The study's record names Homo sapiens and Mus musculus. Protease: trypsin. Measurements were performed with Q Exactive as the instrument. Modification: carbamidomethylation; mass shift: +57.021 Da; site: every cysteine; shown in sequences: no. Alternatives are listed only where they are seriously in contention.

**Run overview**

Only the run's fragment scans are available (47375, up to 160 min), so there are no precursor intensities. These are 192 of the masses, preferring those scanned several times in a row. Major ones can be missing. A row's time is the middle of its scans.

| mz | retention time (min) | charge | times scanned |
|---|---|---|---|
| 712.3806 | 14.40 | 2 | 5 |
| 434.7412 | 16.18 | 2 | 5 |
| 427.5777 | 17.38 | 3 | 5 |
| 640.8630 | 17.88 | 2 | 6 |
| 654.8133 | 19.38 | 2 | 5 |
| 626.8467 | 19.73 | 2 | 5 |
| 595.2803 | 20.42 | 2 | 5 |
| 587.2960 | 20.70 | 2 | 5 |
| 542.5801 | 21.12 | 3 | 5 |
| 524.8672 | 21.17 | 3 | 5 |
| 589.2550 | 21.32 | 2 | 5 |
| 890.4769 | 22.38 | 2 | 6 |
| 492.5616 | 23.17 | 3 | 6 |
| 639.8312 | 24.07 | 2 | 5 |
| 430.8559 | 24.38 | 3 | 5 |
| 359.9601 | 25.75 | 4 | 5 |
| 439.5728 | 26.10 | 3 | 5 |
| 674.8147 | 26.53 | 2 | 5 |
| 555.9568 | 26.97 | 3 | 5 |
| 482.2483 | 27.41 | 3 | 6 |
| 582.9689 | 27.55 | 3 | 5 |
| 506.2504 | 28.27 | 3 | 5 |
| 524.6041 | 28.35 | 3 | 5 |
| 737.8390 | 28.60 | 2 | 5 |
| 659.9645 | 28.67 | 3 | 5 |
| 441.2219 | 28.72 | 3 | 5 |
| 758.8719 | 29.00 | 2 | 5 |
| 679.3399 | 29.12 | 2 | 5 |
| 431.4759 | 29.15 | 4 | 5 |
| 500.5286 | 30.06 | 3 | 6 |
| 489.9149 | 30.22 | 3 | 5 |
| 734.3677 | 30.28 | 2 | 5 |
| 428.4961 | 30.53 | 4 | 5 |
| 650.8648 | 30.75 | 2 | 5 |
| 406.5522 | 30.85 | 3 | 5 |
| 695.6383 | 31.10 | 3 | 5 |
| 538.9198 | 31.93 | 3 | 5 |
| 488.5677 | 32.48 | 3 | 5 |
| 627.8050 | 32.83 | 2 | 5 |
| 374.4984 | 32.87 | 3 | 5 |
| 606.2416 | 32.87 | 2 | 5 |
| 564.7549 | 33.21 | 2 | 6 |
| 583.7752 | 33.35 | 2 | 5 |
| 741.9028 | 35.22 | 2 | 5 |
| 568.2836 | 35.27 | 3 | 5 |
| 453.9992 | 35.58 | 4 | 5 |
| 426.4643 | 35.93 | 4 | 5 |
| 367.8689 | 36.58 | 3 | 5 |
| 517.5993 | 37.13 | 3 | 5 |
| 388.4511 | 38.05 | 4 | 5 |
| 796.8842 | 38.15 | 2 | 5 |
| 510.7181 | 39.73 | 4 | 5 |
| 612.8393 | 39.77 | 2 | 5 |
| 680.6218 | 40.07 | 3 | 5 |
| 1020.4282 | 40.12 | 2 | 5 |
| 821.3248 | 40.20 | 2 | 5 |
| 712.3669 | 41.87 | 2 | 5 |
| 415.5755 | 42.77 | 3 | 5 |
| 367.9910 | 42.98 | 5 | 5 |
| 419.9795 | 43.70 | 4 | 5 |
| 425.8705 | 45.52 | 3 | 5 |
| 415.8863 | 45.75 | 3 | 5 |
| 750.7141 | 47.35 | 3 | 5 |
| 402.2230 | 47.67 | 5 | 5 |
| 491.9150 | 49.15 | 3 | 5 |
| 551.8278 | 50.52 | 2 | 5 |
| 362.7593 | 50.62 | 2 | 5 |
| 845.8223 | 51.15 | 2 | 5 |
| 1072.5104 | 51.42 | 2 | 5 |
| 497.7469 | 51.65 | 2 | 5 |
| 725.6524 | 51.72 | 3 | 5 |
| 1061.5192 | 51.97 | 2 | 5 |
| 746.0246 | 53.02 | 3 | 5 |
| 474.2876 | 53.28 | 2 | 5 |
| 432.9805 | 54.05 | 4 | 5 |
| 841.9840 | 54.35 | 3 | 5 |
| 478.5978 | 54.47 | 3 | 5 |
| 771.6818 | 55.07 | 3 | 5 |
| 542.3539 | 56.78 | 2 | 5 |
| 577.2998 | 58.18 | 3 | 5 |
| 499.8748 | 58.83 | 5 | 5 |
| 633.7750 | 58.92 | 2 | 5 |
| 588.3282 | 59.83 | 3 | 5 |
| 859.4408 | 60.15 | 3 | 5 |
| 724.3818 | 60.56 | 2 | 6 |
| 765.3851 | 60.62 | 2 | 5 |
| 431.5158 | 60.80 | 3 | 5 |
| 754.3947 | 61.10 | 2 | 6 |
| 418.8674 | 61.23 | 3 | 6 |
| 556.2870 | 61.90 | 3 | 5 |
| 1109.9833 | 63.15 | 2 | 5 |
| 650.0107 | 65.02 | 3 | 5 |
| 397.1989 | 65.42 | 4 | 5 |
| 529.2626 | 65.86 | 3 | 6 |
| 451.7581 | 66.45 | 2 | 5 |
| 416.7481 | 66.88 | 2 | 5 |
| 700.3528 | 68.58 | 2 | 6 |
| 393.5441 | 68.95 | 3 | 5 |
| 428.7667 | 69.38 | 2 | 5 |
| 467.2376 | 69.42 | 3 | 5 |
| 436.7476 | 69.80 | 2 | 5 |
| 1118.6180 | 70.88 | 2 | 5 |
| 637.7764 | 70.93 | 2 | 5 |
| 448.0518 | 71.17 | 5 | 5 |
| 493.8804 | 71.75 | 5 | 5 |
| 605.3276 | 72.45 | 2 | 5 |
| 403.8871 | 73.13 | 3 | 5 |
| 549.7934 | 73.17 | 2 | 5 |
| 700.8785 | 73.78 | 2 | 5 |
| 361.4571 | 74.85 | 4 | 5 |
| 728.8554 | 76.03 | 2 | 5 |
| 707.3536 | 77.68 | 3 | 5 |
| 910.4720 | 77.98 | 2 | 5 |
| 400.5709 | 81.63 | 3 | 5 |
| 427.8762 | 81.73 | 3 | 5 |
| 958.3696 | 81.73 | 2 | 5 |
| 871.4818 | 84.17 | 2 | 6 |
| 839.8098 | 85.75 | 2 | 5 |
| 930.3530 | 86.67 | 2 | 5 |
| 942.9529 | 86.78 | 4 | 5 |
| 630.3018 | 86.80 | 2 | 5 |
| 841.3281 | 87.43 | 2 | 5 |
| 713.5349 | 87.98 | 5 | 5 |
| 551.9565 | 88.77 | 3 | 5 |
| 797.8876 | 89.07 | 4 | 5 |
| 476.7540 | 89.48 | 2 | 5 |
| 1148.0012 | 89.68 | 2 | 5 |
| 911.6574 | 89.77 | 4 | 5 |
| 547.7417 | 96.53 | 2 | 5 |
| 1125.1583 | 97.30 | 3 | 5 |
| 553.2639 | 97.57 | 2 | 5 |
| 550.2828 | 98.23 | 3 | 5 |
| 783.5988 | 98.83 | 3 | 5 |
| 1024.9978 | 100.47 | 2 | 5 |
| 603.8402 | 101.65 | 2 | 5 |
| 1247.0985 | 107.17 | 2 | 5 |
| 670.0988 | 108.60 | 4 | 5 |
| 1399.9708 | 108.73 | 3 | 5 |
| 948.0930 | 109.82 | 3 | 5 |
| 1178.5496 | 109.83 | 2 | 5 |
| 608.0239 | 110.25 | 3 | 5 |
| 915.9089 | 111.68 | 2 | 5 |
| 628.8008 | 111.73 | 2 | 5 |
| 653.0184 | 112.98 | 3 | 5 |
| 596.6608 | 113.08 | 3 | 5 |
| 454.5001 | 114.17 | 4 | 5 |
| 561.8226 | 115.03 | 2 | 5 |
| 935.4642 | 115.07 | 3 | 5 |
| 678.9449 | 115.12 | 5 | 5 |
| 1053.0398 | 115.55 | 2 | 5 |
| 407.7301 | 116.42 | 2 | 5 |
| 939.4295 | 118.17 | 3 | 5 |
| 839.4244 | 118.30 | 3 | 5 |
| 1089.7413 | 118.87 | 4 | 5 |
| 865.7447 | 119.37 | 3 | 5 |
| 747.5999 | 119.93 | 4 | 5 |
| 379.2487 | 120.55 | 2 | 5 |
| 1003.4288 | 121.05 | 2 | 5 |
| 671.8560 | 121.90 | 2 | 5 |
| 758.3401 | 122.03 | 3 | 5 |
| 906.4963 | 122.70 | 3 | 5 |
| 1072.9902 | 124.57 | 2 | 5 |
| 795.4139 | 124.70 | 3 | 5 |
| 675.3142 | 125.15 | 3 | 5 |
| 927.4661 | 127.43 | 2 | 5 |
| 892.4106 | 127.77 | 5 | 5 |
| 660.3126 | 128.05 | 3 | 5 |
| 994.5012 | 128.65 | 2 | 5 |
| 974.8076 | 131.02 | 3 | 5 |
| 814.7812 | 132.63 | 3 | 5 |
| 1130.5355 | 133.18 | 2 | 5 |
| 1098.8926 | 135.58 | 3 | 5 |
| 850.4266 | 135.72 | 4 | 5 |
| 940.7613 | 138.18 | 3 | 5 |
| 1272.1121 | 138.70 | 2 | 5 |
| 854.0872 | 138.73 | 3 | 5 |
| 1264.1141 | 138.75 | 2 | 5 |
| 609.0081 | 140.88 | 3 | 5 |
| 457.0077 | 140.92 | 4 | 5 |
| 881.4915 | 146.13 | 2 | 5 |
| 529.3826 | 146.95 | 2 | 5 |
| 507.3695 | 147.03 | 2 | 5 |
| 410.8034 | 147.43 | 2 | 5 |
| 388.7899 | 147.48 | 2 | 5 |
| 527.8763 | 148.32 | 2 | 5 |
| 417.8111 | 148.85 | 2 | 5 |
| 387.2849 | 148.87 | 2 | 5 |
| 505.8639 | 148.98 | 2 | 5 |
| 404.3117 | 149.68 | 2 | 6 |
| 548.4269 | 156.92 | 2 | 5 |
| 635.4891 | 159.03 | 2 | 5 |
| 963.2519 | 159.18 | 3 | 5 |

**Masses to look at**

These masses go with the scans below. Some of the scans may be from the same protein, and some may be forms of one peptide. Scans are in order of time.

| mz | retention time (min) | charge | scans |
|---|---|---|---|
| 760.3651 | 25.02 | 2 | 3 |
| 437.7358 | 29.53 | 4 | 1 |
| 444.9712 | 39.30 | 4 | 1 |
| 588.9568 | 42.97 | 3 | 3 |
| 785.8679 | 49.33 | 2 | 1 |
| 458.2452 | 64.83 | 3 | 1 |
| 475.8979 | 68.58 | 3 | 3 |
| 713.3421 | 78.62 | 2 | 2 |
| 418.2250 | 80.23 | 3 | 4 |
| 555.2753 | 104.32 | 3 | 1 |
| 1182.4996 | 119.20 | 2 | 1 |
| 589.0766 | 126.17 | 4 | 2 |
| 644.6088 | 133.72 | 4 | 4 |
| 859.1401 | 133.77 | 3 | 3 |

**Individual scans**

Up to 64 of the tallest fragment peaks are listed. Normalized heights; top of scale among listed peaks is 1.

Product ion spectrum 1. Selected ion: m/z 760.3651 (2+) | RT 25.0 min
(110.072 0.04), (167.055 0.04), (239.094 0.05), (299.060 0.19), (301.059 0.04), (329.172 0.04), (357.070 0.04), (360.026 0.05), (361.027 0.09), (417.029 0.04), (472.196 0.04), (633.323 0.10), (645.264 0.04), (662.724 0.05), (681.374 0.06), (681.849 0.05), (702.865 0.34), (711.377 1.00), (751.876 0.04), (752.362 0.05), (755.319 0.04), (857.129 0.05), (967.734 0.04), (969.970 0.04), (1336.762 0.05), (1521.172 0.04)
Best hit: not identified

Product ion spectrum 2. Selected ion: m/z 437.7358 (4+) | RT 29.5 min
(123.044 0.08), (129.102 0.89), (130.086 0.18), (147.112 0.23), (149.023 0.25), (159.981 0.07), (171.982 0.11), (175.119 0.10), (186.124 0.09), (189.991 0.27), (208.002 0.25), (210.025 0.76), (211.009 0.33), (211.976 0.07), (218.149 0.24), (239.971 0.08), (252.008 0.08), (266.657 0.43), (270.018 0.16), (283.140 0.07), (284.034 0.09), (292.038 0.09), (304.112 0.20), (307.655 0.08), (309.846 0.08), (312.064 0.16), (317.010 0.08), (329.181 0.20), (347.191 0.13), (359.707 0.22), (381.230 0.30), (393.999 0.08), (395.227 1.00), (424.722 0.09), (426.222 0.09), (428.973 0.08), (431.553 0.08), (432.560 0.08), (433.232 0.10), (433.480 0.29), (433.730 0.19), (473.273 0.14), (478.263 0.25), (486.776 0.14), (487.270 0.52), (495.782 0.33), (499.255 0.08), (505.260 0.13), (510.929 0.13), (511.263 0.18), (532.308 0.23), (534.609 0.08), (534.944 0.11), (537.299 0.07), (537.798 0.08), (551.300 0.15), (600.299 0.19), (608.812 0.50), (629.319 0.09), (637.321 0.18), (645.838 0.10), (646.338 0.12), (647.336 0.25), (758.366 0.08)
Best hit: RPRPPNAPSQDGKEAK
Confidence in the match: 0.99
From: Y-box-binding protein 3 (YBX3, P16989, Homo sapiens)
Ions assigned: [(395.227, "b7(2+)"), (129.102, "y1-18"), (487.270, "b9(2+)"), (608.812, "b11(2+)"), (266.657, "y5(2+)"), (433.480, "parent-17(4+)"), (478.263, "b9-18(2+)"), (647.336, "y6"), (218.149, "y2"), (532.308, "y5"), (147.112, "y1"), (359.707, "b6(2+)"), (329.181, "y3-18"), (600.299, "b11-17(2+)"), (433.730, "parent-17(4+)+i"), (130.086, "y1-17"), (511.263, "b14(3+)+i"), (637.321, "b12(2+)"), (551.300, "b10(2+)"), (347.191, "y3"), (510.929, "b14(3+)"), (534.944, "b15(3+)+i"), (433.232, "parent-18(4+)"), (186.124, "GK internal"), (629.319, "y6-18"), (758.366, "y7-17"), (534.609, "b15(3+)"), (283.140, "PNA internal")]

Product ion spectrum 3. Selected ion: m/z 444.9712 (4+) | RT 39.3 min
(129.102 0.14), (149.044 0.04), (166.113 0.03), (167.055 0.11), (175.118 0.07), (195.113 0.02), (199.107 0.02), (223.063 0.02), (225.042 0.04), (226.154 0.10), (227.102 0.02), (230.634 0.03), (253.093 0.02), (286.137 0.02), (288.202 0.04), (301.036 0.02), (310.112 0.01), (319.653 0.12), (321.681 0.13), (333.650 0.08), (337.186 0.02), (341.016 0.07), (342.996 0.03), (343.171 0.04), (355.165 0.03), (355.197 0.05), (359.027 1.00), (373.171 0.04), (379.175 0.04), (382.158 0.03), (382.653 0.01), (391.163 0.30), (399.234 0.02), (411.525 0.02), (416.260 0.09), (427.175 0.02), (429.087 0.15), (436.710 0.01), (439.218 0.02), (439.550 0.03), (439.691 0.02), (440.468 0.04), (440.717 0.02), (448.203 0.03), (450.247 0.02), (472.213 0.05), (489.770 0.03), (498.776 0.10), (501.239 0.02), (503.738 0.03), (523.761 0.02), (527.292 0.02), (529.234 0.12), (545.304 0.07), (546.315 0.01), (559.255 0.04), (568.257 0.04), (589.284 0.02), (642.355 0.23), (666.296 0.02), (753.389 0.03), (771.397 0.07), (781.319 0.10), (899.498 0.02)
Best hit: RGEEGHDPKEPEQLR
Confidence in the match: 0.99
From: Heterogeneous nuclear ribonucleoprotein A3 (HNRNPA3, P51991, Homo sapiens)
Ions assigned: [(391.163, "b7(2+)"), (642.355, "y5"), (321.681, "y5(2+)"), (529.234, "b5"), (498.776, "y8(2+)"), (226.154, "PK internal"), (781.319, "b7"), (416.260, "y3"), (333.650, "b6(2+)"), (771.397, "y6"), (545.304, "y4"), (175.118, "y1"), (472.213, "b4"), (355.197, "PKE internal"), (379.175, "b10(3+)"), (343.171, "b3"), (288.202, "y2"), (559.255, "b10-18(2+)"), (568.257, "b10(2+)"), (440.468, "parent-18(4+)"), (489.770, "y8-18(2+)"), (503.738, "b9(2+)"), (382.158, "b7-18(2+)"), (753.389, "y6-18"), (337.186, "PKE-18 internal"), (253.093, "HD internal"), (440.717, "parent-17(4+)"), (527.292, "y4-18"), (450.247, "y7(2+)"), (439.691, "b8(2+)"), (501.239, "a5"), (411.525, "b11(3+)"), (399.234, "y3-17"), (899.498, "y7"), (227.102, "EP internal"), (199.107, "EP-28 internal"), (666.296, "b6"), (382.653, "b7-17(2+)"), (310.112, "GHD internal")]

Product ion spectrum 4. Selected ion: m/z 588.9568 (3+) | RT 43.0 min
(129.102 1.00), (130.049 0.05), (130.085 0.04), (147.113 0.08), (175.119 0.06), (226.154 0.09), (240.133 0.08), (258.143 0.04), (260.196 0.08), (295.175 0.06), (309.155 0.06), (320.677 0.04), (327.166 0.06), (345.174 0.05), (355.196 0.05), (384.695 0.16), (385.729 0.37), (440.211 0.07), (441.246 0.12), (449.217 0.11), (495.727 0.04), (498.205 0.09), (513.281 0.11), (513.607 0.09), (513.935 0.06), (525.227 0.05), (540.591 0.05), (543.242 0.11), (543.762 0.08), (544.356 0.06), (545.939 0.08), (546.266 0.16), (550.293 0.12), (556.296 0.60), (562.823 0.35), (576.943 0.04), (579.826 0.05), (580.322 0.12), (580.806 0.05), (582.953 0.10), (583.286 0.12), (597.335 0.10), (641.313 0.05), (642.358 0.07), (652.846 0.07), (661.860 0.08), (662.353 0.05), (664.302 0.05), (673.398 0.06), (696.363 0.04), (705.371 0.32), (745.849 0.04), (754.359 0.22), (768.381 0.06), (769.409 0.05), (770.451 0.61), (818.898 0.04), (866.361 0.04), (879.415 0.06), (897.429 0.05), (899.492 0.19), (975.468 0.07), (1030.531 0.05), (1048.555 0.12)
Best hit: GEEGH[Oxidation]DPKEPEQLRK
Confidence in the match: 0.35
Not ruled out: anything else, 0.65
From: Heterogeneous nuclear ribonucleoprotein A3 (HNRNPA3, P51991, Homo sapiens), if the peptide is right
Ions assigned: [(129.102, "y1-18"), (770.451, "y6"), (385.729, "y6(2+)"), (562.823, "y9(2+)"), (899.492, "y7"), (583.286, "parent-18(3+)+i"), (441.246, "y7-18(2+)"), (582.953, "parent-18(3+)"), (498.205, "b9(2+)"), (147.113, "y1"), (544.356, "y4"), (673.398, "y5"), (355.196, "PKE internal"), (866.361, "b8"), (130.085, "y1-17")]

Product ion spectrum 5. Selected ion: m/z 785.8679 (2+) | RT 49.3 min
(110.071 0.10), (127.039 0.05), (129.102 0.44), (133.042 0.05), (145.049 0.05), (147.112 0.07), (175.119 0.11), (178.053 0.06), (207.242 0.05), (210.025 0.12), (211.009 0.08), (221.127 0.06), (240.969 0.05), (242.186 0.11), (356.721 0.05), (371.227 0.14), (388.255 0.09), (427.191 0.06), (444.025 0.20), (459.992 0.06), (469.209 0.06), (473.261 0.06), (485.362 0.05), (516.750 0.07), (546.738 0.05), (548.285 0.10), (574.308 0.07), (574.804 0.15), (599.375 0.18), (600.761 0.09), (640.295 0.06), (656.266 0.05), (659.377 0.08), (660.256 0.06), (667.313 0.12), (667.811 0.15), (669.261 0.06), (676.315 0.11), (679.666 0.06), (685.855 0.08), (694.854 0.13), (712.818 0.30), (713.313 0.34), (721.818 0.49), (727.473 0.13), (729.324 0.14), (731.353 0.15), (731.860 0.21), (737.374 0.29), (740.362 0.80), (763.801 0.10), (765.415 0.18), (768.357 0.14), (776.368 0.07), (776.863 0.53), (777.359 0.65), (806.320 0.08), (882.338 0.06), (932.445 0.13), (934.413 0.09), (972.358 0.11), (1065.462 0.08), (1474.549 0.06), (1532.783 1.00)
Best hit: LKECCDKPLLEK + a calcium ion in place of two protons (+37.947 Da) (site open)
Confidence in the match: 0.90
From: Albumin (ALB, P02769, Bos taurus), a common contaminant
Ions assigned: [(777.359, "parent-17(2+)"), (776.863, "parent-18(2+)"), (129.102, "y1-18"), (713.313, "b11(2+)+i"), (712.818, "b11(2+)"), (765.415, "y6"), (729.324, "y11(2+)"), (371.227, "b3"), (242.186, "b2"), (934.413, "b7"), (600.761, "y9(2+)"), (806.320, "b6"), (147.112, "y1"), (427.191, "y3"), (656.266, "y10-18(2+)"), (133.042, "imm C(cam)")]

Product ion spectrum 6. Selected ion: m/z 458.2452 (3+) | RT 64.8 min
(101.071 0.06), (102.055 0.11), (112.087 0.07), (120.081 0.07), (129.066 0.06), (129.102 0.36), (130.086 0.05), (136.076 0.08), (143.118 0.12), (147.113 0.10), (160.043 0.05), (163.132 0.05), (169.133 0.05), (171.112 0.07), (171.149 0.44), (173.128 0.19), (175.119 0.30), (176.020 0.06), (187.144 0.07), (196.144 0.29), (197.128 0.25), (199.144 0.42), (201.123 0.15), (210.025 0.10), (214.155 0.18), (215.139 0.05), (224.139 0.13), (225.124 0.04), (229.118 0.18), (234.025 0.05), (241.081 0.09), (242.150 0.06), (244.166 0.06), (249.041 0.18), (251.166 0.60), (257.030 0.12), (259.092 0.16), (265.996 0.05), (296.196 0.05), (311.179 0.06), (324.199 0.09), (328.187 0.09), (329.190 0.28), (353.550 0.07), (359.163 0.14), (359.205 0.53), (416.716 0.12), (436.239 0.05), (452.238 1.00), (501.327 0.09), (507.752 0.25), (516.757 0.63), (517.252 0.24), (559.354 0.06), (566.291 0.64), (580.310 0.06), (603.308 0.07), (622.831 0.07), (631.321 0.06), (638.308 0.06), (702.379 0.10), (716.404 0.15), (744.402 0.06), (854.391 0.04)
Best hit: QLVEADTN[Deamidated]GLRR
Confidence in the match: 0.98
From: Keratin, type I cuticular Ha2 (Krt32, Q62168, Mus musculus) (or a close relative), a common contaminant
Ions assigned: [(452.238, "y8(2+)"), (566.291, "y10(2+)"), (516.757, "y9(2+)"), (251.166, "y4(2+)"), (359.205, "y6(2+)"), (175.119, "y1"), (507.752, "y9-18(2+)"), (229.118, "VE internal"), (214.155, "a2"), (201.123, "VE-28 internal"), (224.139, "b2-18"), (416.716, "y7(2+)"), (143.118, "GL-28 internal"), (102.055, "imm E"), (501.327, "y4"), (112.087, "imm R-17"), (622.831, "y11(2+)"), (171.112, "GL internal"), (242.150, "b2"), (638.308, "b6-18"), (101.071, "a1"), (854.391, "b8-18"), (225.124, "b2-17")]

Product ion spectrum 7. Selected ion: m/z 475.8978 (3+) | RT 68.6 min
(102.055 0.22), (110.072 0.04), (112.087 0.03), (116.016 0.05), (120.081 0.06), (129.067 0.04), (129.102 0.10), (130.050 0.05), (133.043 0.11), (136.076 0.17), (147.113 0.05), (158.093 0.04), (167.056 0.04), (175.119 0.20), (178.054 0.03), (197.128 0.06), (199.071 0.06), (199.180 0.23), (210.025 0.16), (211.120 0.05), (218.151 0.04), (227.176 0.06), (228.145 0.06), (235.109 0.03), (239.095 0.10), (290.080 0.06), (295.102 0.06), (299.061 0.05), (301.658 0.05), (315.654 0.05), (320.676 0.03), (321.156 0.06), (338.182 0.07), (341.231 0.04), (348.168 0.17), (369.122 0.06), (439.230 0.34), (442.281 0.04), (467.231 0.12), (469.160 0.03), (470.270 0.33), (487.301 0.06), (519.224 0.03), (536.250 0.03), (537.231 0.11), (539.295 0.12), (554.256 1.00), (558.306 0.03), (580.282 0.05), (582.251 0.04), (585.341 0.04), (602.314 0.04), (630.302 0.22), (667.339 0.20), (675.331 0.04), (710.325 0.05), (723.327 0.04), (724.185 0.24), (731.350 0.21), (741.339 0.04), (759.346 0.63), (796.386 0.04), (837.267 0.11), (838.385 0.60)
Best hit: ARLECEIDTYR
Confidence in the match: 0.99
From: Keratin, type I cuticular Ha2 (Krt32, Q62168, Mus musculus) (or a close relative), a common contaminant
Ions assigned: [(554.256, "y4"), (759.346, "b6"), (439.230, "y3"), (470.270, "b4"), (102.055, "imm E"), (630.302, "b5"), (731.350, "a6"), (175.119, "y1"), (667.339, "y5"), (136.076, "imm Y"), (537.231, "y4-17"), (133.043, "imm C(cam)"), (338.182, "y2"), (228.145, "b2"), (321.156, "y2-17"), (290.080, "EC internal"), (211.120, "b2-17"), (315.654, "b5(2+)"), (341.231, "b3"), (741.339, "b6-18"), (158.093, "y1-17"), (796.386, "y6"), (112.087, "imm R-17"), (536.250, "y4-18")]

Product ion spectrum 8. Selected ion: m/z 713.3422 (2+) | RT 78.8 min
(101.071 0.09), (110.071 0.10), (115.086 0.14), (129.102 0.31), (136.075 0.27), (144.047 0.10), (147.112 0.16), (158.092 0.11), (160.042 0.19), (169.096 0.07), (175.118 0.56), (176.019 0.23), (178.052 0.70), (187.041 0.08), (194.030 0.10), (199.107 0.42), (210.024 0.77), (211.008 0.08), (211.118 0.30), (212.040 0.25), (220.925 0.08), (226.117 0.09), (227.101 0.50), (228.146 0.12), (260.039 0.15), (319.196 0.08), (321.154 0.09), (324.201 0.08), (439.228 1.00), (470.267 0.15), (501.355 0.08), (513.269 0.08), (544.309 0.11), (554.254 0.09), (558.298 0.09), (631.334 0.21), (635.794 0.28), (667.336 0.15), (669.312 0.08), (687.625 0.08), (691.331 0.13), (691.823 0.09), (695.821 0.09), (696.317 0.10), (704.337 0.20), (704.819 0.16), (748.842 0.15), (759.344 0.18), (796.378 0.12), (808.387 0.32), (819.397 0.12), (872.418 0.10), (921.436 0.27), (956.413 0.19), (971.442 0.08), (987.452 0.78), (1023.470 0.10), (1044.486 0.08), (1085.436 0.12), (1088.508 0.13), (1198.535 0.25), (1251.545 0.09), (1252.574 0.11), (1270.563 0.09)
Same neutral mass as scan 7, at another charge, but 10 min later. The peaks in common include that scan's b2, b4, b6, y1, y3, y4, y5 and y6.
Best hit: ARLECEIDTYR
Confidence in the match: 0.99
From: Keratin, type I cuticular Ha2 (Krt32, Q62168, Mus musculus) (or a close relative), a common contaminant
Ions assigned: [(439.228, "y3"), (987.452, "b8"), (175.118, "y1"), (211.118, "b2-17"), (136.075, "imm Y"), (1198.535, "y9"), (704.337, "parent-18(2+)"), (956.413, "y7"), (759.344, "b6"), (704.819, "parent-17(2+)"), (667.336, "y5"), (470.267, "b4"), (1088.508, "b9"), (796.378, "y6"), (228.146, "b2"), (1085.436, "y8"), (158.092, "y1-17"), (872.418, "b7"), (554.254, "y4"), (321.154, "y2-17"), (1251.545, "b10"), (669.312, "y10-17(2+)"), (324.201, "b3-17")]

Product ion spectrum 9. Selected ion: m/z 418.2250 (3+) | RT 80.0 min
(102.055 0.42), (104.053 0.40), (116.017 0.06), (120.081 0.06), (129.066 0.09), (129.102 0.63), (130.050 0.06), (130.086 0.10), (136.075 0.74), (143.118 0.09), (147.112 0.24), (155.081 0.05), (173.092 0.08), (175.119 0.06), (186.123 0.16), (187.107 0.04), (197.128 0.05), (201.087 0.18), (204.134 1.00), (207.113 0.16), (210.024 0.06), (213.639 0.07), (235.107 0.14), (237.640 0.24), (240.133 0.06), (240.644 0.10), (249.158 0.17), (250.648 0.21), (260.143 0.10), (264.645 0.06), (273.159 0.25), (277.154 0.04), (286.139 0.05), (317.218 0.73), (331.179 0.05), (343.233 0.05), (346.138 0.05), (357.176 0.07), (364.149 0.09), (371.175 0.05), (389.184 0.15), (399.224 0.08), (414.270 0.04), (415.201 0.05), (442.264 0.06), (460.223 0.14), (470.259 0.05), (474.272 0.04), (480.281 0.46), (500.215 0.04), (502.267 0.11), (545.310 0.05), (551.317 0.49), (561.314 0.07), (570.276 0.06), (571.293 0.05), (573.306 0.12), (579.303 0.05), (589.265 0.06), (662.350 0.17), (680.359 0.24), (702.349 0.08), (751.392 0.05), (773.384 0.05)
Best hit: MKEIAEAYLGK
Confidence in the match: 0.99
From: Heat shock cognate 71 kDa protein (HSPA8, P11142, Homo sapiens)
Ions assigned: [(204.134, "y2"), (136.075, "imm Y"), (317.218, "y3"), (129.102, "y1-18"), (551.317, "y5"), (480.281, "y4"), (102.055, "imm E"), (104.053, "imm M"), (147.112, "y1"), (680.359, "y6"), (201.087, "AE internal"), (662.350, "y6-18"), (249.158, "YL-28 internal"), (207.113, "AY-28 internal"), (186.123, "y2-18"), (389.184, "b3"), (235.107, "AY internal"), (573.306, "b5"), (502.267, "b4"), (260.143, "b2"), (130.086, "y1-17"), (240.644, "y4(2+)"), (364.149, "EAY internal"), (702.349, "b6"), (173.092, "AE-28 internal"), (561.314, "y10(2+)"), (442.264, "KEIA internal"), (773.384, "b7"), (346.138, "EAY-18 internal"), (371.175, "b3-18"), (751.392, "y7"), (545.310, "a5"), (187.107, "y2-17"), (474.272, "a4"), (277.154, "YL internal")]

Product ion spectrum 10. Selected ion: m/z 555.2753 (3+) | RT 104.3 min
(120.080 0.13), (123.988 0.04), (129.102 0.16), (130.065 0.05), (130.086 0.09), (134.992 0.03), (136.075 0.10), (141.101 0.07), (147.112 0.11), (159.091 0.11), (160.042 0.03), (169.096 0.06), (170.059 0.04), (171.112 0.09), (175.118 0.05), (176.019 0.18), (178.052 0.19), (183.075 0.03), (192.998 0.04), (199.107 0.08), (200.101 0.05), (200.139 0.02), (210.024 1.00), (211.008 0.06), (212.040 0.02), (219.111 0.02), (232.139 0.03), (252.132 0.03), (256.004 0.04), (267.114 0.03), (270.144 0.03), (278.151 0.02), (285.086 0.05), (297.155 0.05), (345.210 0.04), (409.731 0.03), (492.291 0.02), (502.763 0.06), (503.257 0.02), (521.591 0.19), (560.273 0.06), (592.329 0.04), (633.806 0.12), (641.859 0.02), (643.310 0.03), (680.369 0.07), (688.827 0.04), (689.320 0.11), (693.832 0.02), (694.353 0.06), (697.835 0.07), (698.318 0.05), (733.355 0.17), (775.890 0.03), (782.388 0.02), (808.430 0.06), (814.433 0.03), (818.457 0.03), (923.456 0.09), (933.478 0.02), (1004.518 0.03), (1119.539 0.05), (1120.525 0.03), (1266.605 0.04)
Best hit: TPAQFDADELRAAMK
Confidence in the match: 0.99
From: Annexin A1 (ANXA1, P04083, Homo sapiens)
Ions assigned: [(521.591, "y14(3+)"), (733.355, "y13(2+)"), (129.102, "y1-18"), (120.080, "imm F"), (633.806, "y11(2+)"), (147.112, "y1"), (689.320, "y12-17(2+)"), (171.112, "a2"), (130.086, "y1-17"), (199.107, "b2"), (697.835, "y12(2+)"), (502.763, "y9(2+)"), (560.273, "y10(2+)"), (297.155, "PAQ internal"), (1119.539, "y10"), (345.210, "y6(2+)"), (688.827, "y12-18(2+)"), (1266.605, "y11"), (252.132, "b3-18"), (409.731, "y7(2+)"), (270.144, "b3"), (818.457, "y7"), (1004.518, "y9"), (278.151, "y2"), (933.478, "y8"), (693.832, "b13(2+)")]

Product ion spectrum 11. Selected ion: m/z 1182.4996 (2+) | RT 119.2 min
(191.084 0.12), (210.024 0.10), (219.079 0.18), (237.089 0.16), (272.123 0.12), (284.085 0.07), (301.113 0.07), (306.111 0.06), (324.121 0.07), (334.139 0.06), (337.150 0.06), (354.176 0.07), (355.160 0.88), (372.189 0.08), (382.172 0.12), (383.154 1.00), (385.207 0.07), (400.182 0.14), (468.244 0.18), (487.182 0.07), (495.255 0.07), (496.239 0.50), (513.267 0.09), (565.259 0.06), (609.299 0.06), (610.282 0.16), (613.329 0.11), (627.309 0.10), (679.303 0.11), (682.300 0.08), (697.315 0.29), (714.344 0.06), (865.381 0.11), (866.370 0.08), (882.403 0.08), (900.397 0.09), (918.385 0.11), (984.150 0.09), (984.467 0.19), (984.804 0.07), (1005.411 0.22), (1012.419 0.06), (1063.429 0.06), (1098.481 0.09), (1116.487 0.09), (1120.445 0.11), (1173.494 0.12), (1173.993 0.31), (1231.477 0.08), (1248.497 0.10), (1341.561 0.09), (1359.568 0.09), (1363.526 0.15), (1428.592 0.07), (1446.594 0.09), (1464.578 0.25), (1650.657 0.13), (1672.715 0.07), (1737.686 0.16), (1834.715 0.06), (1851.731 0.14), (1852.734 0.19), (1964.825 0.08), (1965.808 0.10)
Best hit: unknown

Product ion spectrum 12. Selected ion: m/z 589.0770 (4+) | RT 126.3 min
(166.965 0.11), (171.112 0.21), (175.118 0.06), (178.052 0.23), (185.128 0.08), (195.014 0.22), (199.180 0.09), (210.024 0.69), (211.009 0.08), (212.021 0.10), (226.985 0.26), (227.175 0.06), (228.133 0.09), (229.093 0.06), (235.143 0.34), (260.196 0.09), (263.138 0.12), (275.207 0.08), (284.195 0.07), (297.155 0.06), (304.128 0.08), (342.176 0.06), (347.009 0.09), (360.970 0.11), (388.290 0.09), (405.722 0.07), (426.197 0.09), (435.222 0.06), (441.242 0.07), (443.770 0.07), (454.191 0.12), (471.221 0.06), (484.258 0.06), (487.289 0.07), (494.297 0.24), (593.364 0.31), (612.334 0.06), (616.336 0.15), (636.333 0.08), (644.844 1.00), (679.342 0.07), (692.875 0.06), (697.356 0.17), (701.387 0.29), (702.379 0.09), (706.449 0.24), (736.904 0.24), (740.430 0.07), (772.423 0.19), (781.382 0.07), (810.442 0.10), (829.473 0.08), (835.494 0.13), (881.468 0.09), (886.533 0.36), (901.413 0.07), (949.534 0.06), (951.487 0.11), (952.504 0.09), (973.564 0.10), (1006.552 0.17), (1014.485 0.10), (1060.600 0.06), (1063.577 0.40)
Best hit: YVASYLLAALGGNSSPSAKDIKK
Confidence in the match: 0.99
From: Large ribosomal subunit protein P2 (RPLP2, P05387, Homo sapiens)
Ions assigned: [(644.844, "y13(2+)"), (886.533, "y8"), (235.143, "a2"), (701.387, "y14(2+)"), (736.904, "y15(2+)"), (171.112, "VA internal"), (772.423, "y16(2+)"), (697.356, "b6"), (616.336, "y12(2+)"), (263.138, "b2"), (973.564, "y9"), (810.442, "b7"), (388.290, "y3"), (228.133, "LGG internal"), (881.468, "b8"), (952.504, "b9"), (199.180, "LL-28 internal"), (636.333, "y13-17(2+)"), (275.207, "y2"), (185.128, "LA internal"), (679.342, "b6-18"), (443.770, "y8(2+)"), (487.289, "y9(2+)"), (229.093, "GGN internal"), (342.176, "LGGN internal"), (692.875, "y14-17(2+)"), (1060.600, "y10"), (227.175, "LL internal"), (612.334, "PSAKDI internal"), (435.222, "ASYL internal")]

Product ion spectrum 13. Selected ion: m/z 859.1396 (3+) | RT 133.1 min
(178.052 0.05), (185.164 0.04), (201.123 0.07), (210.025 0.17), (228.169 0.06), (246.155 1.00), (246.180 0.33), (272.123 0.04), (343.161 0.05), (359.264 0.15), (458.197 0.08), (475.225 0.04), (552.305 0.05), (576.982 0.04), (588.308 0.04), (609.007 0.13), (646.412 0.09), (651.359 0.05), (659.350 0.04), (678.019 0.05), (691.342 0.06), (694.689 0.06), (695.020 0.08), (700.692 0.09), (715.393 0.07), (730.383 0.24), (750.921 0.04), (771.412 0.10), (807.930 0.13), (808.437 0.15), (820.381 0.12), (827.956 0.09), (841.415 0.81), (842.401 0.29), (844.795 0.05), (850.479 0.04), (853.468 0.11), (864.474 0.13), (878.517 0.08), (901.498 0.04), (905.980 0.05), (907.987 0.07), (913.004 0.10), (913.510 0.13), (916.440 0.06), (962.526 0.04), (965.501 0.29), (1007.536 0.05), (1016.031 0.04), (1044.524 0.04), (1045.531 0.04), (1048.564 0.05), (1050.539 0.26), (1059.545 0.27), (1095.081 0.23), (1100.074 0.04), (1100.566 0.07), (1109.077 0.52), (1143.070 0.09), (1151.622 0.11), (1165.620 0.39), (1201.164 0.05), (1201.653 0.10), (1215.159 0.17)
Best hit: RLYQ[Deamidated]EEIRVLQANISDTSVIVK
Confidence in the match: 0.95
Ions assigned: [(1109.077, "b19(2+)"), (1165.620, "b20(2+)"), (246.180, "y2"), (965.501, "b16(2+)"), (1059.545, "b18(2+)"), (1050.539, "b18-18(2+)"), (1215.159, "b21(2+)"), (359.264, "y3"), (808.437, "b13(2+)+i"), (807.930, "b13(2+)"), (864.474, "b14(2+)"), (820.381, "b6"), (853.468, "parent-17(3+)"), (1201.653, "y21-17(2+)"), (646.412, "y6"), (878.517, "y16(2+)"), (1100.566, "b19-17(2+)"), (201.123, "IS internal"), (907.987, "b15(2+)"), (715.393, "b11(2+)"), (916.440, "b7-17"), (691.342, "b5"), (228.169, "y2-18"), (1201.164, "y21-18(2+)"), (651.359, "b10(2+)"), (1100.074, "b19-18(2+)"), (1016.031, "b17(2+)")]

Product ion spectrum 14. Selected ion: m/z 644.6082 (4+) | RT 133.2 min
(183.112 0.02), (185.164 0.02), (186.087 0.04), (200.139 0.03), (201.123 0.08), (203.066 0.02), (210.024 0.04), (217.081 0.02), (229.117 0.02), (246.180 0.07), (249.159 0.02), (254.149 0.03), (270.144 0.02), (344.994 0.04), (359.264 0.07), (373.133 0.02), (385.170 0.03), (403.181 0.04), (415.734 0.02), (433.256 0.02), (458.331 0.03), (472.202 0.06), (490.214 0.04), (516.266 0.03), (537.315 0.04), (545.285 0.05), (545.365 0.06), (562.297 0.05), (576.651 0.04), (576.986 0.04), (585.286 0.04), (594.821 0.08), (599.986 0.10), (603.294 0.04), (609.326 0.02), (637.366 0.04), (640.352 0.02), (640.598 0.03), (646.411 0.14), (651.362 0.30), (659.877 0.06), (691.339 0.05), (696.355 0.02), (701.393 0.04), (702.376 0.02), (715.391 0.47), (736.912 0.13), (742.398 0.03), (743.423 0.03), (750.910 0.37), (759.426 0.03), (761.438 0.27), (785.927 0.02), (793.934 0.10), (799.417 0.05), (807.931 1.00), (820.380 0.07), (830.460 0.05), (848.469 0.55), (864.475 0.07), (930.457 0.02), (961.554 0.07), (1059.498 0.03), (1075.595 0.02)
The same neutral mass as scan 13, at another charge and at about the same time. Shared peaks include that scan's b6, b10(2+), b11(2+), b13(2+), b14(2+), y2, y3 and y6.
Best hit: RLYQ[Deamidated]EEIRVLQANISDTSVIVK
Confidence in the match: 0.98
Ions assigned: [(807.931, "b13(2+)"), (848.469, "y8"), (715.391, "b11(2+)"), (750.910, "b12(2+)"), (651.362, "b10(2+)"), (761.438, "y7"), (646.411, "y6"), (594.821, "b9(2+)"), (201.123, "IS internal"), (359.264, "y3"), (864.475, "b14(2+)"), (820.380, "b6"), (961.554, "y9"), (246.180, "y2"), (545.365, "y5"), (691.339, "b5"), (562.297, "b4"), (545.285, "b8(2+)"), (799.417, "b13-17(2+)"), (830.460, "y8-18"), (186.087, "AN internal"), (576.986, "b14(3+)+i"), (403.181, "DTSV internal"), (576.651, "b14(3+)"), (743.423, "y7-18"), (640.598, "parent-17(4+)+i"), (742.398, "b12-17(2+)"), (458.331, "y4"), (203.066, "SD internal"), (217.081, "DT internal"), (183.112, "IS-18 internal"), (415.734, "y8-18(2+)"), (433.256, "b3"), (1075.595, "y10"), (640.352, "parent-17(4+)")]

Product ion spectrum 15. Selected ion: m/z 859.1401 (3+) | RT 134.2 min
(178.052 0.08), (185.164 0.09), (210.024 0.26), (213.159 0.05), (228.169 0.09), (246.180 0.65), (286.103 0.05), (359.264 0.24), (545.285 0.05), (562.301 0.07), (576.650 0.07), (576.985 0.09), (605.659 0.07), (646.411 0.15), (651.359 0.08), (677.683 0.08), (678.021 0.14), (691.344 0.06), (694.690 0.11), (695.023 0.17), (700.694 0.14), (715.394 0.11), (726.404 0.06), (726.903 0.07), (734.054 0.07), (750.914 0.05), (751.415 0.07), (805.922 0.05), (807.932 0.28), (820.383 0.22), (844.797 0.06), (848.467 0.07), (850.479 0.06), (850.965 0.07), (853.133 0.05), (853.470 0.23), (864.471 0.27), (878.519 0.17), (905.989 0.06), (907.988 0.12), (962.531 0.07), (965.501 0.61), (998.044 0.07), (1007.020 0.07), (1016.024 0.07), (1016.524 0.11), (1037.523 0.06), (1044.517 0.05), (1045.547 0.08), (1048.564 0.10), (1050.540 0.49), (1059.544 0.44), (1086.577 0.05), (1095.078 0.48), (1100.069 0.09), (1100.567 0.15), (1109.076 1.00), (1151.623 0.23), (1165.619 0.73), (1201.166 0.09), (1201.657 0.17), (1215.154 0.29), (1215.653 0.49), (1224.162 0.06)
Same precursor as scan 13. Shared peaks include that scan's b18(2+), b19(2+), b20(2+), b21(2+), y2, y3, y6 and y16(2+).
Best hit: RLYQ[Deamidated]EEIRVLQANISDTSVIVK
Confidence in the match: 0.95
Ions assigned: [(1109.076, "b19(2+)"), (1165.619, "b20(2+)"), (246.180, "y2"), (965.501, "b16(2+)"), (1215.653, "b21(2+)+i"), (1050.540, "b18-18(2+)"), (1059.544, "b18(2+)"), (1215.154, "b21(2+)"), (807.932, "b13(2+)"), (864.471, "b14(2+)"), (359.264, "y3"), (853.470, "parent-17(3+)"), (820.383, "b6"), (878.519, "y16(2+)"), (1201.657, "y21-17(2+)"), (646.411, "y6"), (1100.567, "b19-17(2+)"), (907.988, "b15(2+)"), (715.394, "b11(2+)"), (1016.524, "b17(2+)+i"), (185.164, "VL-28 internal"), (1100.069, "b19-18(2+)"), (228.169, "y2-18"), (651.359, "b10(2+)"), (848.467, "y8"), (1016.024, "b17(2+)"), (751.415, "b12(2+)+i"), (1007.020, "b17-18(2+)"), (562.301, "b4"), (691.344, "b5"), (750.914, "b12(2+)"), (545.285, "b8(2+)"), (213.159, "VL internal"), (853.133, "parent-18(3+)")]

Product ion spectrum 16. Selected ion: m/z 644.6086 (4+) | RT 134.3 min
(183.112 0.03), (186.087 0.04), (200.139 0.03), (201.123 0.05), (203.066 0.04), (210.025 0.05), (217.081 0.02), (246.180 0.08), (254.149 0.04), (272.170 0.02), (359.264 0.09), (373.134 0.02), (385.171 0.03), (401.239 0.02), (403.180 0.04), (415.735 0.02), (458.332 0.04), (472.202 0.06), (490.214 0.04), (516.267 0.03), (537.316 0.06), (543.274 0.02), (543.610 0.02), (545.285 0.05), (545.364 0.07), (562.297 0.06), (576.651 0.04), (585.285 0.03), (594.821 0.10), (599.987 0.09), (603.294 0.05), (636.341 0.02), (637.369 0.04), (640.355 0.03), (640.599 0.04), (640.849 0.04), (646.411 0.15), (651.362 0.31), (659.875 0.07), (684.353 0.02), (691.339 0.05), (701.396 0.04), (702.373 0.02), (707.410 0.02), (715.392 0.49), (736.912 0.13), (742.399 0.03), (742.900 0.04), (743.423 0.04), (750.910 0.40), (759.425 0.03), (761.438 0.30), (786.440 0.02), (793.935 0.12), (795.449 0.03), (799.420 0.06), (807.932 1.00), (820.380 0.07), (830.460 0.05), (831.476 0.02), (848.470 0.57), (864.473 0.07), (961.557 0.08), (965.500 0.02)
Same precursor as scan 14. Shared peaks include that scan's y2, y3, y4, y5, y6, y7, y8 and y9.
Best hit: RLYQ[Deamidated]EEIRVLQANISDTSVIVK
Confidence in the match: 0.90
Ions assigned: [(807.932, "b13(2+)"), (848.470, "y8"), (715.392, "b11(2+)"), (750.910, "b12(2+)"), (651.362, "b10(2+)"), (761.438, "y7"), (646.411, "y6"), (594.821, "b9(2+)"), (359.264, "y3"), (961.557, "y9"), (246.180, "y2"), (545.364, "y5"), (820.380, "b6"), (864.473, "b14(2+)"), (799.420, "b13-17(2+)"), (562.297, "b4"), (201.123, "IS internal"), (545.285, "b8(2+)"), (691.339, "b5"), (830.460, "y8-18"), (203.066, "SD internal"), (186.087, "AN internal"), (576.651, "b14(3+)"), (458.332, "y4"), (742.900, "b12-17(2+)+i"), (640.849, "parent-17(4+)+2i"), (743.423, "y7-18"), (403.180, "DTSV internal"), (640.599, "parent-17(4+)+i"), (742.399, "b12-17(2+)"), (183.112, "IS-18 internal"), (640.355, "parent-17(4+)"), (217.081, "DT internal"), (415.735, "y8-18(2+)"), (401.239, "TSVI internal"), (965.500, "b16(2+)")]

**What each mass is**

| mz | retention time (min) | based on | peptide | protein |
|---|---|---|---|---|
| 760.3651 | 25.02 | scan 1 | not assigned | - |
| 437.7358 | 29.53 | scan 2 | RPRPPNAPSQDGKEAK | YBX3 |
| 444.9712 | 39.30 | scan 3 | RGEEGHDPKEPEQLR | HNRNPA3 |
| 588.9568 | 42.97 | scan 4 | GEEGH[Oxidation]DPKEPEQLRK (only a guess) | HNRNPA3, if the peptide is right |
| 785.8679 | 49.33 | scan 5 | LKECCDKPLLEK + a calcium ion in place of two protons (+37.947 Da) (site open) | ALB of Bos taurus, a contaminant |
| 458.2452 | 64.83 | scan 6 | QLVEADTN[Deamidated]GLRR | Krt32 of Mus musculus (or a close relative), a contaminant |
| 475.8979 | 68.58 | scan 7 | ARLECEIDTYR | Krt32 of Mus musculus (or a close relative), a contaminant |
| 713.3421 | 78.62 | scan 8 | ARLECEIDTYR | Krt32 of Mus musculus (or a close relative), a contaminant |
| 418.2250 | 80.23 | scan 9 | MKEIAEAYLGK | HSPA8 |
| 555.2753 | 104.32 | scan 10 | TPAQFDADELRAAMK | ANXA1 |
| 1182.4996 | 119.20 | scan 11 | not assigned | - |
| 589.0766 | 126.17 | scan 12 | YVASYLLAALGGNSSPSAKDIKK | RPLP2 |
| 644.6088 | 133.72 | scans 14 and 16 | RLYQ[Deamidated]EEIRVLQANISDTSVIVK | - |
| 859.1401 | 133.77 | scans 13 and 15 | RLYQ[Deamidated]EEIRVLQANISDTSVIVK | - |

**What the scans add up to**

- Scans 6, 7 and 8: 2 peptides of Keratin, type I cuticular Ha2 (Krt32, Q62168, Mus musculus), a common contaminant. These scans cover residues 152-163 and 346-356 of its 407 residues.